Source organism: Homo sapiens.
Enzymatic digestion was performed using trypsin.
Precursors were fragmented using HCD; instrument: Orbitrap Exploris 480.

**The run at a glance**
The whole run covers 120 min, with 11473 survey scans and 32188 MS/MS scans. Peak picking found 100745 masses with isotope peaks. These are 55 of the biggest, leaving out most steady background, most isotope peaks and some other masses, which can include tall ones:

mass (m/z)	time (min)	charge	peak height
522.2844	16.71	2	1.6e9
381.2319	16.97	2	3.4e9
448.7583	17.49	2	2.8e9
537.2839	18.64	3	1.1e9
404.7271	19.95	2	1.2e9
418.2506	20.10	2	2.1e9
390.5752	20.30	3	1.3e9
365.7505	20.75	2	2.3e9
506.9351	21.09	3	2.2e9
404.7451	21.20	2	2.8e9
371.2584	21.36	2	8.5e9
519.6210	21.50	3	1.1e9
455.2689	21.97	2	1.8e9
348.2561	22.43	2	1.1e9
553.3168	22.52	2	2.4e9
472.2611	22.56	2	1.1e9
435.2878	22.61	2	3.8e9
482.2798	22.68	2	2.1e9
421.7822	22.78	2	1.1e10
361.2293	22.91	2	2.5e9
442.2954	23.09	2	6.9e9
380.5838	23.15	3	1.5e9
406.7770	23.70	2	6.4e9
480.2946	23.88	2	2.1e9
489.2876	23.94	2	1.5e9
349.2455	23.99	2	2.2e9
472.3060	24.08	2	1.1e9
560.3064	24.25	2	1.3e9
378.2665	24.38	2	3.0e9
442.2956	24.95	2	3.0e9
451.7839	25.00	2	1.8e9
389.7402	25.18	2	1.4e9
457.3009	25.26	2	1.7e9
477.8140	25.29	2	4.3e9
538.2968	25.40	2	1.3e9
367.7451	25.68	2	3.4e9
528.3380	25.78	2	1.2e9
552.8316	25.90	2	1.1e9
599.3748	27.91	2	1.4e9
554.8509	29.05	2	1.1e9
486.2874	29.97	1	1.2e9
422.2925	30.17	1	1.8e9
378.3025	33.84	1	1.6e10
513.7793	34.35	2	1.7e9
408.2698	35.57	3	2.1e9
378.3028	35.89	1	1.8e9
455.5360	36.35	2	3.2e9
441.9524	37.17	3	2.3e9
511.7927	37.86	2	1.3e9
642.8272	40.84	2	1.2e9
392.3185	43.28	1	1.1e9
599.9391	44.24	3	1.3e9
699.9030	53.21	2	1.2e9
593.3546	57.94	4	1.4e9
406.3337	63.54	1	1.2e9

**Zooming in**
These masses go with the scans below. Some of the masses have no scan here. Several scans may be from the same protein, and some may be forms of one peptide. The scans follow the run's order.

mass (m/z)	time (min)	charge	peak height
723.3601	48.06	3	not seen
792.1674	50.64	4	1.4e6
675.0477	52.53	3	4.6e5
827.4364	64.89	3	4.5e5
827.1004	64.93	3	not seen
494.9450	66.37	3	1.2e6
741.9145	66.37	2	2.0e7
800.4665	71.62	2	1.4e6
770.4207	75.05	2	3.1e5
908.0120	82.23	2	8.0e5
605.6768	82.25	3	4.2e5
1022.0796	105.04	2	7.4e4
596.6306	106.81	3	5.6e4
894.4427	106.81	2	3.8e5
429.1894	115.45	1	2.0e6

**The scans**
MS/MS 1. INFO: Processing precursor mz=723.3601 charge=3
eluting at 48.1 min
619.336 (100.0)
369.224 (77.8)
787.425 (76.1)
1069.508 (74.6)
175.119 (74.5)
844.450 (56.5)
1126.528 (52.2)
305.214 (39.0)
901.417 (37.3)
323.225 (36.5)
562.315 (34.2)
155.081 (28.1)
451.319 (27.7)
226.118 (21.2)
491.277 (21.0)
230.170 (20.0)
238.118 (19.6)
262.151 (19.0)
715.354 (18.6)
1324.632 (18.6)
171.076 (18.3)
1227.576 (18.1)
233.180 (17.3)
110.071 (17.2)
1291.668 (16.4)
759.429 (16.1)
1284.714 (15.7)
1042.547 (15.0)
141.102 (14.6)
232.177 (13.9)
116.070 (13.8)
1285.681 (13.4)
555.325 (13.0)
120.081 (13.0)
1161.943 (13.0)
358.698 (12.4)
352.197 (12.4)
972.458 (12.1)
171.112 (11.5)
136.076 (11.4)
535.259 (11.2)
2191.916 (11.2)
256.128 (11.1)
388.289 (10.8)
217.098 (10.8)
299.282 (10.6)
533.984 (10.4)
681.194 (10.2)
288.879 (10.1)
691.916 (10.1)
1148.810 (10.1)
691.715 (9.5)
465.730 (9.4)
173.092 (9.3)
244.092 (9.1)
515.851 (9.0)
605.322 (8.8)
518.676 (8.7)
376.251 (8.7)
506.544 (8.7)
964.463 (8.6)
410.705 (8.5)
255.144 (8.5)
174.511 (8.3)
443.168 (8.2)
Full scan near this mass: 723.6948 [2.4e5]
Marked peaks:
mz,ion
155.081,int. GP
175.119,y1
226.118,int. AGP
238.118,int. GPT-H2O
255.144,y2-NH3
256.128,int. GPT
305.214,tag ion
352.197,y3-NH3
369.224,y3
491.277,b2
535.259,y10²⁺
555.325,y5
562.315,b3
619.336,b4
715.354,y6
759.429,a6
787.425,b6
844.450,b7
901.417,y8
972.458,y9
1042.547,b9
1069.508,y10
1126.528,y11
1227.576,y12
1324.632,y13
First choice: [+304.2071]-GEAGPAGPTGPAGEC[+57.0215]SVPPR
Confidence in the match: secure, 99%
From: Complement C1q tumor necrosis factor-related protein 5 (C1QTNF5, Q9BXJ0)

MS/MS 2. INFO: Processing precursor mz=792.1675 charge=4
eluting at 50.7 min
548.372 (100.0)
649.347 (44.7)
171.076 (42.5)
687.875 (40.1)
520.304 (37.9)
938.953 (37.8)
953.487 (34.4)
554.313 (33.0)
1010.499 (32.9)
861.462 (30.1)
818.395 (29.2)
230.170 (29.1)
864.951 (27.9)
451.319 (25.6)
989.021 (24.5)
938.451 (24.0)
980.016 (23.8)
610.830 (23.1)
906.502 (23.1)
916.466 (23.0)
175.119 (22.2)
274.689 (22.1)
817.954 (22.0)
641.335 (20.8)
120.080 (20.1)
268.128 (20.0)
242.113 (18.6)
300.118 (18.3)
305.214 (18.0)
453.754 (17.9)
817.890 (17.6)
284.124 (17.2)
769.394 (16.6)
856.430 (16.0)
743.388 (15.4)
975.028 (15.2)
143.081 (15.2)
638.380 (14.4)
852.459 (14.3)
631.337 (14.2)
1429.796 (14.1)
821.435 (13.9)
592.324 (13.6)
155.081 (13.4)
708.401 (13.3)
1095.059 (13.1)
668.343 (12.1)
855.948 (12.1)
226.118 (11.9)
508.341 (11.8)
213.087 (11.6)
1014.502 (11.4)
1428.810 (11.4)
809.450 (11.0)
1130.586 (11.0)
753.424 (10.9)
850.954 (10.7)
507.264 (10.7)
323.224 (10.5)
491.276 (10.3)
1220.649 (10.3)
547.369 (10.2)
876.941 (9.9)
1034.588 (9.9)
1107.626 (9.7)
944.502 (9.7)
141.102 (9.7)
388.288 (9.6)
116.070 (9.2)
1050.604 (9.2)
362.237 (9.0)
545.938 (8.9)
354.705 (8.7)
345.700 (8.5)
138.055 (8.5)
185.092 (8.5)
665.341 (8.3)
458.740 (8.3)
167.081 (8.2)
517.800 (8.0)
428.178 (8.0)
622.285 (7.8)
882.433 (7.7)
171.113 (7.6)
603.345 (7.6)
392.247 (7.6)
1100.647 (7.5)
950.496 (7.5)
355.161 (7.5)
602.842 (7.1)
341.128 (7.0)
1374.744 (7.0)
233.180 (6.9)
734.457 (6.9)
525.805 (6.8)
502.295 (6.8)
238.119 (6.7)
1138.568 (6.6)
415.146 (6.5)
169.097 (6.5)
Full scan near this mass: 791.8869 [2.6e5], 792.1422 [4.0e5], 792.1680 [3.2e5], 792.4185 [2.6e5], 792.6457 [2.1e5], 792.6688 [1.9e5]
Marked peaks:
mz,ion
274.689,y2²⁺
284.124,int. APD
305.214,tag ion
354.705,y3²⁺
355.161,int. APDA
392.247,b1
451.319,y1
453.754,y5²⁺
502.295,b2-H2O
520.304,b2
548.372,y2
638.380,b6²⁺
665.341,y10-H2O²⁺
708.401,y3
753.424,b8²⁺
809.450,y4
817.954,b9²⁺
852.459,b10-H2O²⁺
861.462,b10²⁺
906.502,y5
944.502,b12-H2O²⁺
980.016,b13-H2O²⁺
989.021,b13²⁺
1095.059,b15²⁺
1130.586,b16²⁺
First choice: [+304.2071]-SQPPEK[+304.2071]TEESPSAPDAPTC[+57.0215]PK[+304.2071]
Confidence in the match: secure, 99%
From: Procollagen C-endopeptidase enhancer 1 (PCOLCE, Q15113)

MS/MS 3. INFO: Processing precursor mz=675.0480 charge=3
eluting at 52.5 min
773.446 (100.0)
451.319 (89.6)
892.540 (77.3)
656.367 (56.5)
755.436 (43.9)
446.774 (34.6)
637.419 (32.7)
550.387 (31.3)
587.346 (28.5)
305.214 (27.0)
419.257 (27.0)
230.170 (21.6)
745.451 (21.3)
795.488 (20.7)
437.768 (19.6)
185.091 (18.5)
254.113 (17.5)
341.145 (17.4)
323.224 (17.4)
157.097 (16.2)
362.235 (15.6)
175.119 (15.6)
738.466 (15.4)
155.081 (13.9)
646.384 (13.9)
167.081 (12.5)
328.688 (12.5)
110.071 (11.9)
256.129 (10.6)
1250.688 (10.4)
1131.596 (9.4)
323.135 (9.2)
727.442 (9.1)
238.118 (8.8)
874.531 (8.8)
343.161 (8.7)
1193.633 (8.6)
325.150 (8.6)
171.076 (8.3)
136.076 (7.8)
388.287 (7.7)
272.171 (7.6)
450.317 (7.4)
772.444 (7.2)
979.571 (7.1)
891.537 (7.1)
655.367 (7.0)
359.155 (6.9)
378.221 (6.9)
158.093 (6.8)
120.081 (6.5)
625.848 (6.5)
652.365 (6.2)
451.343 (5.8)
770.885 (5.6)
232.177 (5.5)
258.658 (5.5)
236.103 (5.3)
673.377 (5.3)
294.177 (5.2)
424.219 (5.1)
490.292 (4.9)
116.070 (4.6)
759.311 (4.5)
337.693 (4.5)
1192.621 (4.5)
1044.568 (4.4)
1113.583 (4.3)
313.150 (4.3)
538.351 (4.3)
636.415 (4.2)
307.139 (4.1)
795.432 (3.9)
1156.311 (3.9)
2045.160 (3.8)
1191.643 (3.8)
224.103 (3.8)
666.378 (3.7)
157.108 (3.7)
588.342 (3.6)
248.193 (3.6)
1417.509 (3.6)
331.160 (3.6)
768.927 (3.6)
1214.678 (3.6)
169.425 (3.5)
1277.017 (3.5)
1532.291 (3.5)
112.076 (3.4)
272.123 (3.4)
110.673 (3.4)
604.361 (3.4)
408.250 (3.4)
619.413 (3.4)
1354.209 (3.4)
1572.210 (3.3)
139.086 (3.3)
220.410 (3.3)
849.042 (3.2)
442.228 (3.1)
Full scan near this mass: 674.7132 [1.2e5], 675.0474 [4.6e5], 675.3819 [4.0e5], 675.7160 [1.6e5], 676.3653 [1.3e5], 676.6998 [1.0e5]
Marked peaks:
mz,ion
155.081,int. GP
157.097,int. PS-CO
167.081,int. PS-H2O
185.091,int. PS
238.118,int. PAS-H2O
254.113,int. PSS-H2O
256.129,int. PAS
272.123,int. PSS
305.214,tag ion
313.150,int. GPAS
343.161,int. SPGT
359.155,int. PSSS
362.235,b1
419.257,b2
437.768,y6-H2O²⁺
442.228,int. PGTSV
446.774,y6²⁺
451.319,y1
490.292,y7²⁺
550.387,y2
587.346,b4
619.413,y3-H2O
625.848,y10²⁺
637.419,y3
656.367,b5-H2O
666.378,y11-H2O²⁺
738.466,y4
745.451,a6
755.436,b6-H2O
773.446,b6
795.488,y5
874.531,y6-H2O
892.540,y6
979.571,y7
1044.568,b9
1113.583,b10-H2O
1131.596,b10
1250.688,y10
First choice: [+304.2071]-GGPASVPSSSPGTSVK[+304.2071]
Confidence in the match: secure, 99%
From: Cytoplasmic dynein 1 light intermediate chain 2 (DYNC1LI2, O43237)

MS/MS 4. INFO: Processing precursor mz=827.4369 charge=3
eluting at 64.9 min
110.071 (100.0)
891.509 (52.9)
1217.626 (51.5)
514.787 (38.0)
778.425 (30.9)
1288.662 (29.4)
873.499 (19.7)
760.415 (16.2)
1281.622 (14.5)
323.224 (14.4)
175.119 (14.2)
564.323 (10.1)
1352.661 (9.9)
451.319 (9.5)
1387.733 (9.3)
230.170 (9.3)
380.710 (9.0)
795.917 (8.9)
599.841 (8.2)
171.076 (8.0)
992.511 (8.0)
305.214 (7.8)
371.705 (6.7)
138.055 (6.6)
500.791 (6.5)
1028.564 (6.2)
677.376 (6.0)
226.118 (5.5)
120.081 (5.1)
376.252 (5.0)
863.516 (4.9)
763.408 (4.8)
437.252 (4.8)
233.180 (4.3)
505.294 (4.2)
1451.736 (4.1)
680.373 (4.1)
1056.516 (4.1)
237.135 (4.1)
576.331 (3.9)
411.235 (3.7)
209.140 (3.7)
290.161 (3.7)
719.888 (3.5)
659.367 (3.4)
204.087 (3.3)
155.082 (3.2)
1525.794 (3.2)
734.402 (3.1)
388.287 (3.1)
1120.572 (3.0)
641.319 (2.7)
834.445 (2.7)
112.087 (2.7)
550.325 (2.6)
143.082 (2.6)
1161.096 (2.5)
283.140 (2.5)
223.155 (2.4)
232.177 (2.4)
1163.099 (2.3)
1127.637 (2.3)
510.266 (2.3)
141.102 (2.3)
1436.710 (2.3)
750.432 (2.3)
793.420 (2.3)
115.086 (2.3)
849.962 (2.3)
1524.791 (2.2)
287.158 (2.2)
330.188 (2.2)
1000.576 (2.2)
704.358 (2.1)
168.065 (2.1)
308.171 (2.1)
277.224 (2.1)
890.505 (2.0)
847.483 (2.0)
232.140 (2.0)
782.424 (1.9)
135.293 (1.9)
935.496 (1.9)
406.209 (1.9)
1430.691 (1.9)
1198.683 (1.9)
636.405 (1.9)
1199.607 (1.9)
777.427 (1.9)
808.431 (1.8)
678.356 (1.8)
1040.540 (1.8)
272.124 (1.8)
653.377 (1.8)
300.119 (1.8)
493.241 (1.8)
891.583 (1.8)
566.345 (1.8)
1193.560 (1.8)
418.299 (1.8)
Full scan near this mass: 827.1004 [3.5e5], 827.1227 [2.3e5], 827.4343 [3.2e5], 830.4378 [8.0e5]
Marked peaks:
mz,ion
110.071,imm(H)
112.087,imm(R-NH3)
120.081,imm(F)
175.119,y1
209.140,int. HV-CO
226.118,int. PQ
237.135,int. HV
283.140,int. PQG
305.214,tag ion
308.171,int. HVA
376.252,b1
406.209,y3-NH3
493.241,y4-NH3
505.294,b2
510.266,y4
514.787,b7²⁺
564.323,b8²⁺
576.331,b3
599.841,b9²⁺
641.319,y12²⁺
659.367,b4-H2O
677.376,b4
680.373,y6
750.432,a5
760.415,b5-H2O
763.408,y7-CH4SO
778.425,b5
782.424,b13-H2O²⁺
834.445,y8-CH4SO
863.516,a6
873.499,b6-H2O
891.509,b6
935.496,y9-CH4SO
992.511,y10-CH4SO
1000.576,a7
1028.564,b7
1056.516,y10
1120.572,y11-CH4SO
1127.637,b8
1198.683,b9
1217.626,y12-CH4SO
1281.622,y12
1288.662,y13-CH4SO
1352.661,y13
1387.733,y14-CH4SO
1451.736,y14
1524.791,y15-CH4SO
1525.794,y15-CH4SO+i
First choice: [+304.2071]-AEATTLHVAPQGTAM[+15.9949]AVSTFR via the M+1 peak
Confidence in the match: secure, 99%
From: Complement component C8 gamma chain (C8G, P07360)

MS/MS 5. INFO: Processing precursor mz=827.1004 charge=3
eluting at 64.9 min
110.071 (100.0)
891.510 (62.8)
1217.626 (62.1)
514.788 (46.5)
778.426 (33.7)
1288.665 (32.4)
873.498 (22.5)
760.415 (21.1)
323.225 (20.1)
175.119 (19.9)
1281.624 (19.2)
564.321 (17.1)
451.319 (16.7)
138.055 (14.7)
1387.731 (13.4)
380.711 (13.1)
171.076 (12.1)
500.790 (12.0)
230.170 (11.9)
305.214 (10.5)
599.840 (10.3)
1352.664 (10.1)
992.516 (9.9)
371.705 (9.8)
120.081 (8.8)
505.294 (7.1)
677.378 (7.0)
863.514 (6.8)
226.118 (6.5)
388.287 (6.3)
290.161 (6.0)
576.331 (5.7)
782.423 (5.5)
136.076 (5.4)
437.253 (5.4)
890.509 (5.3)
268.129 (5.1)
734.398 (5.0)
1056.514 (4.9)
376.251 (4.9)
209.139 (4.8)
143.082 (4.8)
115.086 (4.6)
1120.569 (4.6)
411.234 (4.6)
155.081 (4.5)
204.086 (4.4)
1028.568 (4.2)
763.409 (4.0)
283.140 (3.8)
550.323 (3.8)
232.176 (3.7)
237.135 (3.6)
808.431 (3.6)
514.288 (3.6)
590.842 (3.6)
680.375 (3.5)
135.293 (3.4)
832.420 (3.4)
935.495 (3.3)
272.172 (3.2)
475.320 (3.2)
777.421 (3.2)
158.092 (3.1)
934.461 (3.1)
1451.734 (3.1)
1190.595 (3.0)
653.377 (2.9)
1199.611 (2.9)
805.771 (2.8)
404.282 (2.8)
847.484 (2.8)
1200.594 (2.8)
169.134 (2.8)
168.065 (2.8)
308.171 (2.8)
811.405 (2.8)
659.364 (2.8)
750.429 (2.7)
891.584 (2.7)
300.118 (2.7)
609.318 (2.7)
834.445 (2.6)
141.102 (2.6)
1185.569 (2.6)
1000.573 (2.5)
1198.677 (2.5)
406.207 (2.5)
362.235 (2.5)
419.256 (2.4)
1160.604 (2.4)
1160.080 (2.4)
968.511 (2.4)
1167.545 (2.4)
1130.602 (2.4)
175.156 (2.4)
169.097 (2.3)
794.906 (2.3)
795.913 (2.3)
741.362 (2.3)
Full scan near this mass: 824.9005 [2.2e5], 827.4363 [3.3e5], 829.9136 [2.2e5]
Marked peaks:
mz,ion
110.071,imm(H)
120.081,imm(F)
141.102,int. AP-CO
158.092,y1-NH3
169.097,int. AP
175.119,y1
209.139,int. HV-CO
226.118,int. PQ
237.135,int. HV
283.140,int. PQG
305.214,tag ion
308.171,int. HVA
376.251,b1
406.207,y3-NH3
505.294,b2
514.788,b7²⁺
564.321,b8²⁺
576.331,b3
599.840,b9²⁺
659.364,b4-H2O
677.378,b4
680.375,y6
750.429,a5
760.415,b5-H2O
763.409,y7-CH4SO
778.426,b5
782.423,b13-H2O²⁺
805.771,precursor-CH4SO³⁺
834.445,y8-CH4SO
863.514,a6
873.498,b6-H2O
891.510,b6
935.495,y9-CH4SO
992.516,y10-CH4SO
1000.573,a7
1028.568,b7
1056.514,y10
1120.569,y11-CH4SO
1167.545,y11-NH3
1198.677,b9
1217.626,y12-CH4SO
1281.624,y12
1288.665,y13-CH4SO
1352.664,y13
1387.731,y14-CH4SO
1451.734,y14
First choice: [+304.2071]-AEATTLHVAPQGTAM[+15.9949]AVSTFR
Confidence in the match: secure, 99%
From: Complement component C8 gamma chain (C8G, P07360)

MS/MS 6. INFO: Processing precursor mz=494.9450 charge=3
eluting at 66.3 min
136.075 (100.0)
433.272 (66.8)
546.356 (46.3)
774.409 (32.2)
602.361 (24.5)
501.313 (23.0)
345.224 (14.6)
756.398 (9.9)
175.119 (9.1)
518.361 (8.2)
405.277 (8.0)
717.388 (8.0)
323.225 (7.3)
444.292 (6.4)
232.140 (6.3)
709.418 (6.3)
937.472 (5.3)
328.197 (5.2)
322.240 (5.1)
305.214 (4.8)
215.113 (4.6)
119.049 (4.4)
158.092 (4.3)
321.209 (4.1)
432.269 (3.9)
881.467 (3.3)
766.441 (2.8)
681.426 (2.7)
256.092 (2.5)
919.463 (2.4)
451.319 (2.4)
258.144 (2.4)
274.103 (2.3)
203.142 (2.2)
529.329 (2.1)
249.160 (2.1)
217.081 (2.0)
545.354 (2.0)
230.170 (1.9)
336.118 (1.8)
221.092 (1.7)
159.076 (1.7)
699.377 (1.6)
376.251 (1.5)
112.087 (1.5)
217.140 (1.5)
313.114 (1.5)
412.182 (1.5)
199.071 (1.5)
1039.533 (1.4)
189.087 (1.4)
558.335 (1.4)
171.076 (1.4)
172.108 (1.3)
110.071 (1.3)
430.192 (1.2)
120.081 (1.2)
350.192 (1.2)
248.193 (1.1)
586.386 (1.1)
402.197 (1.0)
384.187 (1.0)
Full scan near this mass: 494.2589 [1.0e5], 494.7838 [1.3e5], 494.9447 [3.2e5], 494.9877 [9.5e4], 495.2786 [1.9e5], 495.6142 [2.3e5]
Marked peaks:
mz,ion
112.087,imm(R-NH3)
136.075,imm(Y)
158.092,y1-NH3
159.076,int. TG
175.119,y1
189.087,int. DT-CO
199.071,int. DT-H2O
215.113,y2-NH3
217.081,int. DT
221.092,int. YG
232.140,y2
256.092,int. GDT-H2O
258.144,int. TGV
274.103,int. GDT
305.214,tag ion
328.197,y3-NH3
336.118,int. YGD
345.224,y3
350.192,y7-H2O²⁺
405.277,a1
433.272,b1
444.292,y4
501.313,y5
518.361,a2
529.329,b2-NH3
546.356,b2
602.361,y6
681.426,a3
699.377,y7-H2O
709.418,b3
717.388,y7
756.398,y8-H2O
766.441,b4
774.409,y8
881.467,b5
919.463,y9-H2O
937.472,y9
1039.533,b7
First choice: [+304.2071]-QLYGDTGVLGR
Confidence in the match: secure, 99%
From: Complement component C8 gamma chain (C8G, P07360)

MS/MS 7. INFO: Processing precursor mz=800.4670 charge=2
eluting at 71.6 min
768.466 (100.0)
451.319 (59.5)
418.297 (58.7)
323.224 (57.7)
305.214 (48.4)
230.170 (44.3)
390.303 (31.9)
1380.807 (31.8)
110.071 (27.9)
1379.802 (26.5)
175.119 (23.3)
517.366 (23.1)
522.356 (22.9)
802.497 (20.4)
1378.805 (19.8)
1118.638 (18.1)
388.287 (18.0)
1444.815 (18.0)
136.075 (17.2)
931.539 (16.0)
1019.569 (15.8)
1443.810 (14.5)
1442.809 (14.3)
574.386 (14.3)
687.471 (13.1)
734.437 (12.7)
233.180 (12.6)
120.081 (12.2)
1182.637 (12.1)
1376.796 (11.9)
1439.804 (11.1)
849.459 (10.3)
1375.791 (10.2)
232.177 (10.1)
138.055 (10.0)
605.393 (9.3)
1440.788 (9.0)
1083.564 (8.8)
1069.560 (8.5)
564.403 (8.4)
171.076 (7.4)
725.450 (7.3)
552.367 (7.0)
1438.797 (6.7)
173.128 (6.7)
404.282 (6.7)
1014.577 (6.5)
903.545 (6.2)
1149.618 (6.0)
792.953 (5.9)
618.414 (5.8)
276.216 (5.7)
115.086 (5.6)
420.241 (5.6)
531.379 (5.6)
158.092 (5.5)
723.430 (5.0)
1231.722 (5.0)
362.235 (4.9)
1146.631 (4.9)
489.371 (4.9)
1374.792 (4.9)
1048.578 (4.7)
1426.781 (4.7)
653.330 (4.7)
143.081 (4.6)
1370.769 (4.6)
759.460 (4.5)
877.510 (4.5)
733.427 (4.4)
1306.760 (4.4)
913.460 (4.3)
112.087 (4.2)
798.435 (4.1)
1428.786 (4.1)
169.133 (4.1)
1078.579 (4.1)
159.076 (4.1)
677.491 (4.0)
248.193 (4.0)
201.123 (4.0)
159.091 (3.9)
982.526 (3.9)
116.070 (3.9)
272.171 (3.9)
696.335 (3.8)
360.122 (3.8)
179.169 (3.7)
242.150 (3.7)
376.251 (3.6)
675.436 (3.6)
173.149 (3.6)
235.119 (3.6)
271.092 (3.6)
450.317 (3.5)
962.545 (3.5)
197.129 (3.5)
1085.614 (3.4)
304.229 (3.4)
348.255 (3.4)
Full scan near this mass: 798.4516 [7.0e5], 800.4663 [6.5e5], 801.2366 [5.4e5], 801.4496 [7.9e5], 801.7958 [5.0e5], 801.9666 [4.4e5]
Marked peaks:
mz,ion
305.214,tag ion
390.303,a1
418.297,b1
451.319,y1
522.356,y2
531.379,b2
605.393,y3-CH4SO
734.437,y4-CH4SO
768.466,precursor-CH4SO²⁺
798.435,y4
802.497,b5
903.545,a6
931.539,b6
1014.577,b7-CH4SO
1069.560,y7
1078.579,b7
1085.614,b8-CH4SO
1118.638,y8-CH4SO
1149.618,b8
1182.637,y8
First choice: [+304.2071]-LIEAAEM[+15.9949]AK[+304.2071]
Confidence in the match: uncertain, 55%
From: Protein O-mannosyl-transferase TMTC2 (TMTC2, Q8N394), if the peptide is right

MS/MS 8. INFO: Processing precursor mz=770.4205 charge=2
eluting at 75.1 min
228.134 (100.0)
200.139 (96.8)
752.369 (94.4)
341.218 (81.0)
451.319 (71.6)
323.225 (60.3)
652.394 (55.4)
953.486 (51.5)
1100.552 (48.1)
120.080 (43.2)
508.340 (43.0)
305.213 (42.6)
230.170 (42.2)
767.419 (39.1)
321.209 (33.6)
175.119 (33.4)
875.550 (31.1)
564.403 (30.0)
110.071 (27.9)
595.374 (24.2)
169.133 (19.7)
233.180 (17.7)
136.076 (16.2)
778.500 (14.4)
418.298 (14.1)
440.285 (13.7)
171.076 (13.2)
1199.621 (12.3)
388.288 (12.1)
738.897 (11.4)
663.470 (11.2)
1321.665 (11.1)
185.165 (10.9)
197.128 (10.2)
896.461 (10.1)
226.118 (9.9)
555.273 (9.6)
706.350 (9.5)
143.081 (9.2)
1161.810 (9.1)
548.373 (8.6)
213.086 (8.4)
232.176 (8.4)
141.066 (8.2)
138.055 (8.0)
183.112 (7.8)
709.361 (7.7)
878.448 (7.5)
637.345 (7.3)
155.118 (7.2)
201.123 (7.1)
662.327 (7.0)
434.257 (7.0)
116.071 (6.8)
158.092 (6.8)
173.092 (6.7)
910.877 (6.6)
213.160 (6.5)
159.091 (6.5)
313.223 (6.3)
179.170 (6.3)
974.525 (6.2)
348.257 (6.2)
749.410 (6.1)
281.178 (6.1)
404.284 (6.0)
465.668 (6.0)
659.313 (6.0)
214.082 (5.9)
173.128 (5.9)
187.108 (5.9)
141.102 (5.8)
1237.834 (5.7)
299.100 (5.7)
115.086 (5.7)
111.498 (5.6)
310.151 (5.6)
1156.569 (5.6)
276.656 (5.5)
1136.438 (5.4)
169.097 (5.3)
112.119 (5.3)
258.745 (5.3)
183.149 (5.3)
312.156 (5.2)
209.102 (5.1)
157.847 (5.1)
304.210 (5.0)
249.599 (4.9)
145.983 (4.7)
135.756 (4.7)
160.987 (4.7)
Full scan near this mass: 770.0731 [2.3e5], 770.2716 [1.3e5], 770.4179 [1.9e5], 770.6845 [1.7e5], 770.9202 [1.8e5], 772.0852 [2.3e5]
Marked peaks:
mz,ion
120.080,imm(F)
185.165,int. LV-CO
200.139,a2
213.160,int. LV
228.134,b2
305.213,tag ion
313.223,a3
341.218,b3
440.285,b4
451.319,y1
508.340,y2
595.374,y3
652.394,y4
749.410,y5-H2O
767.419,y5
878.448,y6-H2O
896.461,y6
953.486,y7
1100.552,y8
1199.621,y9
First choice: NILVFGEDGSGK[+304.2071]
Confidence in the match: secure, 99%
From: Cytoplasmic dynein 1 light intermediate chain 2 (DYNC1LI2, O43237)

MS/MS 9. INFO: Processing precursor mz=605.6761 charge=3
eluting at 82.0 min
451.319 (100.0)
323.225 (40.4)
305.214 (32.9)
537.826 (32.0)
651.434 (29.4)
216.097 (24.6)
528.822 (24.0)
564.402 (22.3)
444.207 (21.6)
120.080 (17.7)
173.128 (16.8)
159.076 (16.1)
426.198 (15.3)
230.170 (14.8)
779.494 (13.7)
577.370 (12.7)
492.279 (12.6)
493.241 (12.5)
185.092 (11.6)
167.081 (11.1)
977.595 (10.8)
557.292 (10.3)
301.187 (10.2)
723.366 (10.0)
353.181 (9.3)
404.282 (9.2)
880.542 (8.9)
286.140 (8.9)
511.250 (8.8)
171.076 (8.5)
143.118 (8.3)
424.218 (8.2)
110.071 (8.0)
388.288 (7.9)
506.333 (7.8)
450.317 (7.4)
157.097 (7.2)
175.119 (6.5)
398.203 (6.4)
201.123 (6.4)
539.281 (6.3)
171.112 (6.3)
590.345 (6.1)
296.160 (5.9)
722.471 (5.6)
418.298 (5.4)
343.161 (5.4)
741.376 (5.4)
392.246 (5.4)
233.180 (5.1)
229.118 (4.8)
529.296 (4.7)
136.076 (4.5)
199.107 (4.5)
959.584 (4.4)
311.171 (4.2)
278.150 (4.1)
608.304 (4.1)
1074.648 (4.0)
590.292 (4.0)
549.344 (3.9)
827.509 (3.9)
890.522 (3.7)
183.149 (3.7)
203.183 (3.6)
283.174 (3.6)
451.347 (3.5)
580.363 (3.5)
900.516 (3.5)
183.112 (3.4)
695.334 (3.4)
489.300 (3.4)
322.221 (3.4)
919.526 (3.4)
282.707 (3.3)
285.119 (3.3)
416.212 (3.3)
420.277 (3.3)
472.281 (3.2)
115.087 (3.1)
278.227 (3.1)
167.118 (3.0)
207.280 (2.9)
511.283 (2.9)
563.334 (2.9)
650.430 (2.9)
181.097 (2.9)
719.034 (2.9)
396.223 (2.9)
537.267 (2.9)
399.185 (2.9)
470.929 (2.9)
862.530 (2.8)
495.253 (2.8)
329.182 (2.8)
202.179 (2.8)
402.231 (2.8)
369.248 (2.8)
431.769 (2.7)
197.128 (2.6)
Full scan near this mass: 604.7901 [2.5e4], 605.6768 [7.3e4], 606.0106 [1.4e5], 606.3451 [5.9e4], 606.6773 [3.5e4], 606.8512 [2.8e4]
Marked peaks:
mz,ion
143.118,int. GL-CO
157.097,int. PS-CO
159.076,b2
167.081,int. PS-H2O
171.112,int. GL
173.128,int. SL-CO
181.097,int. PT-H2O
183.112,int. SL-H2O
185.092,int. PS
199.107,int. PT
201.123,int. SL
216.097,b3
229.118,int. LD
278.150,int. PPT-H2O
282.707,y2²⁺
286.140,int. GLD
296.160,int. PPT
301.187,a4
305.214,tag ion
311.171,b4-H2O
329.182,b4
343.161,int. GGLD
353.181,int. PPTG
416.212,a5
424.218,int. PPTGA
426.198,b5-H2O
431.769,y6-H2O²⁺
444.207,b5
451.319,y1
489.300,y7²⁺
511.250,int. PPTGAS
528.822,y8-H2O²⁺
529.296,a6
537.267,int. PSPPTG
537.826,y8²⁺
539.281,b6-H2O
557.292,b6
564.402,y2
651.434,y3
722.471,y4
723.366,b8-H2O
741.376,b8
779.494,y5
862.530,y6-H2O
880.542,y6
959.584,y7-H2O
977.595,y7
1074.648,y8
First choice: TGGLDLPSPPTGASLK[+304.2071]
Confidence in the match: secure, 99%
From: Procollagen C-endopeptidase enhancer 1 (PCOLCE, Q15113)

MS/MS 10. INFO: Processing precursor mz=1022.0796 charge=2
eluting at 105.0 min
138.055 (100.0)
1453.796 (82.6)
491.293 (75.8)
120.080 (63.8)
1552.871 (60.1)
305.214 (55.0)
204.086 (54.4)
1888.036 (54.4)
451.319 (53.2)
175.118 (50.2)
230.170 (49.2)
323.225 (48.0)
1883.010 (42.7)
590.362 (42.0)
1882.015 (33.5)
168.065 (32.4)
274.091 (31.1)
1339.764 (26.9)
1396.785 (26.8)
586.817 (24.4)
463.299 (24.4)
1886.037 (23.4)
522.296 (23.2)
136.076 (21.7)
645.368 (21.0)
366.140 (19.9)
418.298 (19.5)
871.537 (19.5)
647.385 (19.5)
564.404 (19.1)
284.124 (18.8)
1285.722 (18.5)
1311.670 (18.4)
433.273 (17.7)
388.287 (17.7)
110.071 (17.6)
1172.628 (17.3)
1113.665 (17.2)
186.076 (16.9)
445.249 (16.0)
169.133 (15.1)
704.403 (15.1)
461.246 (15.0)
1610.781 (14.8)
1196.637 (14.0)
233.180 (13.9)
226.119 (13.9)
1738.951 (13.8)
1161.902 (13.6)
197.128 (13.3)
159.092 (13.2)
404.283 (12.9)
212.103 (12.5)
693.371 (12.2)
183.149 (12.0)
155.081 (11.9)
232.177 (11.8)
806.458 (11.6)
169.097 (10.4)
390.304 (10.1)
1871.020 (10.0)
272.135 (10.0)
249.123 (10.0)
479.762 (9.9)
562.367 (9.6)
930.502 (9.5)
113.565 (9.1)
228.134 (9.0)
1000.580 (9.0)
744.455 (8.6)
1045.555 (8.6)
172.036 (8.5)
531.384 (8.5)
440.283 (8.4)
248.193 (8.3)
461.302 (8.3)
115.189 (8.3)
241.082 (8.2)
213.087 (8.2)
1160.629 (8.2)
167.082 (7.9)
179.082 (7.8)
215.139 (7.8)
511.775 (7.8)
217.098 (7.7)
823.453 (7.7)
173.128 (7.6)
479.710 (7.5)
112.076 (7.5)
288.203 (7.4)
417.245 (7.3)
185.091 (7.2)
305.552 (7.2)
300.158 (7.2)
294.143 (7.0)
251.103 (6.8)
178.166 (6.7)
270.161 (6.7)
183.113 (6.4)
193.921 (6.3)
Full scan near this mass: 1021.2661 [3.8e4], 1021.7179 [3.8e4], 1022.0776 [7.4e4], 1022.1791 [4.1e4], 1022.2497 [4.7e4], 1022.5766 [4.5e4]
Marked peaks:
mz,ion
159.092,imm(W)
175.118,y1
212.103,int. GGP
272.135,y3-NH3
284.124,int. GPE
305.214,tag ion
461.246,y5
463.299,a1
491.293,b1
562.367,a2
590.362,b2
645.368,y7
647.385,b3
704.403,b4
871.537,y9
930.502,b6
1000.580,y10
1113.665,y11
1172.628,b8
1285.722,b9
1339.764,y13
1396.785,y14
1453.796,y15
1552.871,y16
First choice: [+304.2071]-WVGGPEIELIAIATGGR
Confidence in the match: secure, 99%
From: T-complex protein 1 subunit epsilon (CCT5, P48643)

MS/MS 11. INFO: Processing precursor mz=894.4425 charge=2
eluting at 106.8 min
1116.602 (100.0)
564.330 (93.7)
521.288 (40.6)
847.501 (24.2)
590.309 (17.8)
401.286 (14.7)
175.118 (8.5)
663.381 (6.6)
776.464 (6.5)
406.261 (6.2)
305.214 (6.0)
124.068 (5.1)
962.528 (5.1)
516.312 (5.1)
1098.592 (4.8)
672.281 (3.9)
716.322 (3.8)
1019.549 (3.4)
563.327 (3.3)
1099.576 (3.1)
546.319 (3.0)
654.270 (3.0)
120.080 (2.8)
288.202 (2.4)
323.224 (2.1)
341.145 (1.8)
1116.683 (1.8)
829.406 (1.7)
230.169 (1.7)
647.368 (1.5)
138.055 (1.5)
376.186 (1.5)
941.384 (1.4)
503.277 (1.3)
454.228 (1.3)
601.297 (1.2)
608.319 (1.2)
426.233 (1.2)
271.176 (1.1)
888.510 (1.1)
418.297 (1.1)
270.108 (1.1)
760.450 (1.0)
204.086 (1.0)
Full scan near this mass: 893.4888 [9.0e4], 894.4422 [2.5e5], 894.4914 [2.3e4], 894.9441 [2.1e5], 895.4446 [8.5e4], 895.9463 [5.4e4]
Marked peaks:
mz,ion
120.080,imm(F)
175.118,y1
270.108,int. PGD
271.176,y2-NH3
288.202,y2
305.214,tag ion
341.145,int. PGDA
376.186,int. LFD
401.286,y3
406.261,b1
454.228,int. PGDAL
503.277,b2-H2O
516.312,y4
521.288,b2
601.297,int. PGDALF
654.270,b3-H2O
663.381,y5
672.281,b3
776.464,y6
847.501,y7
941.384,b6
962.528,y8
1019.549,y9
1098.592,y10-H2O
1099.576,y10-NH3
1116.602,y10
First choice: [+304.2071]-TDC[+47.9847]PGDALFDLLR
Confidence in the match: probable, 90%
From: N-acetylmuramoyl-L-alanine amidase (PGLYRP2, Q96PD5)

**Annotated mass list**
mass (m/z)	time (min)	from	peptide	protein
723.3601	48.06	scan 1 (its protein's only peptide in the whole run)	[+304.2071]-GEAGPAGPTGPAGEC[+57.0215]SVPPR	C1QTNF5 (rests on one peptide)
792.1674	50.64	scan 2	[+304.2071]-SQPPEK[+304.2071]TEESPSAPDAPTC[+57.0215]PK[+304.2071]	PCOLCE
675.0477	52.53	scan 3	[+304.2071]-GGPASVPSSSPGTSVK[+304.2071]	DYNC1LI2
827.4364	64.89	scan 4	[+304.2071]-AEATTLHVAPQGTAM[+15.9949]AVSTFR via the M+1 peak	C8G
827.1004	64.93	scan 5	[+304.2071]-AEATTLHVAPQGTAM[+15.9949]AVSTFR	C8G
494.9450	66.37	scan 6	[+304.2071]-QLYGDTGVLGR	C8G
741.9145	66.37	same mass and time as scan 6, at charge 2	[+304.2071]-QLYGDTGVLGR	C8G
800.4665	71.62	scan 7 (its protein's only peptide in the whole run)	[+304.2071]-LIEAAEM[+15.9949]AK[+304.2071] (uncertain)	TMTC2, if the peptide is right (rests on one peptide)
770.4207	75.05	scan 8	NILVFGEDGSGK[+304.2071]	DYNC1LI2
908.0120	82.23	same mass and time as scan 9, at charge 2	TGGLDLPSPPTGASLK[+304.2071]	PCOLCE
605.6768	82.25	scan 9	TGGLDLPSPPTGASLK[+304.2071]	PCOLCE
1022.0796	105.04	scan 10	[+304.2071]-WVGGPEIELIAIATGGR	CCT5
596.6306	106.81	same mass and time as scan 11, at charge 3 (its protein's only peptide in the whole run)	[+304.2071]-TDC[+47.9847]PGDALFDLLR	PGLYRP2 (rests on one peptide)
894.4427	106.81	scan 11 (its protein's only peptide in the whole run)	[+304.2071]-TDC[+47.9847]PGDALFDLLR	PGLYRP2 (rests on one peptide)
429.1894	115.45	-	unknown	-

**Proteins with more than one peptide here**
- Scans 2 and 9: 2 peptides of Procollagen C-endopeptidase enhancer 1 (PCOLCE, Q15113). These scans cover residues 300-320 and 366-381 of its 449 residues.
- Scans 3 and 8: 2 peptides of Cytoplasmic dynein 1 light intermediate chain 2 (DYNC1LI2, O43237). These scans cover residues 56-67 and 398-413 of its 492 residues.
- Scans 4, 5 and 6: 2 peptides of Complement component C8 gamma chain (C8G, P07360). These scans cover residues 70-90 and 101-111 of its 202 residues.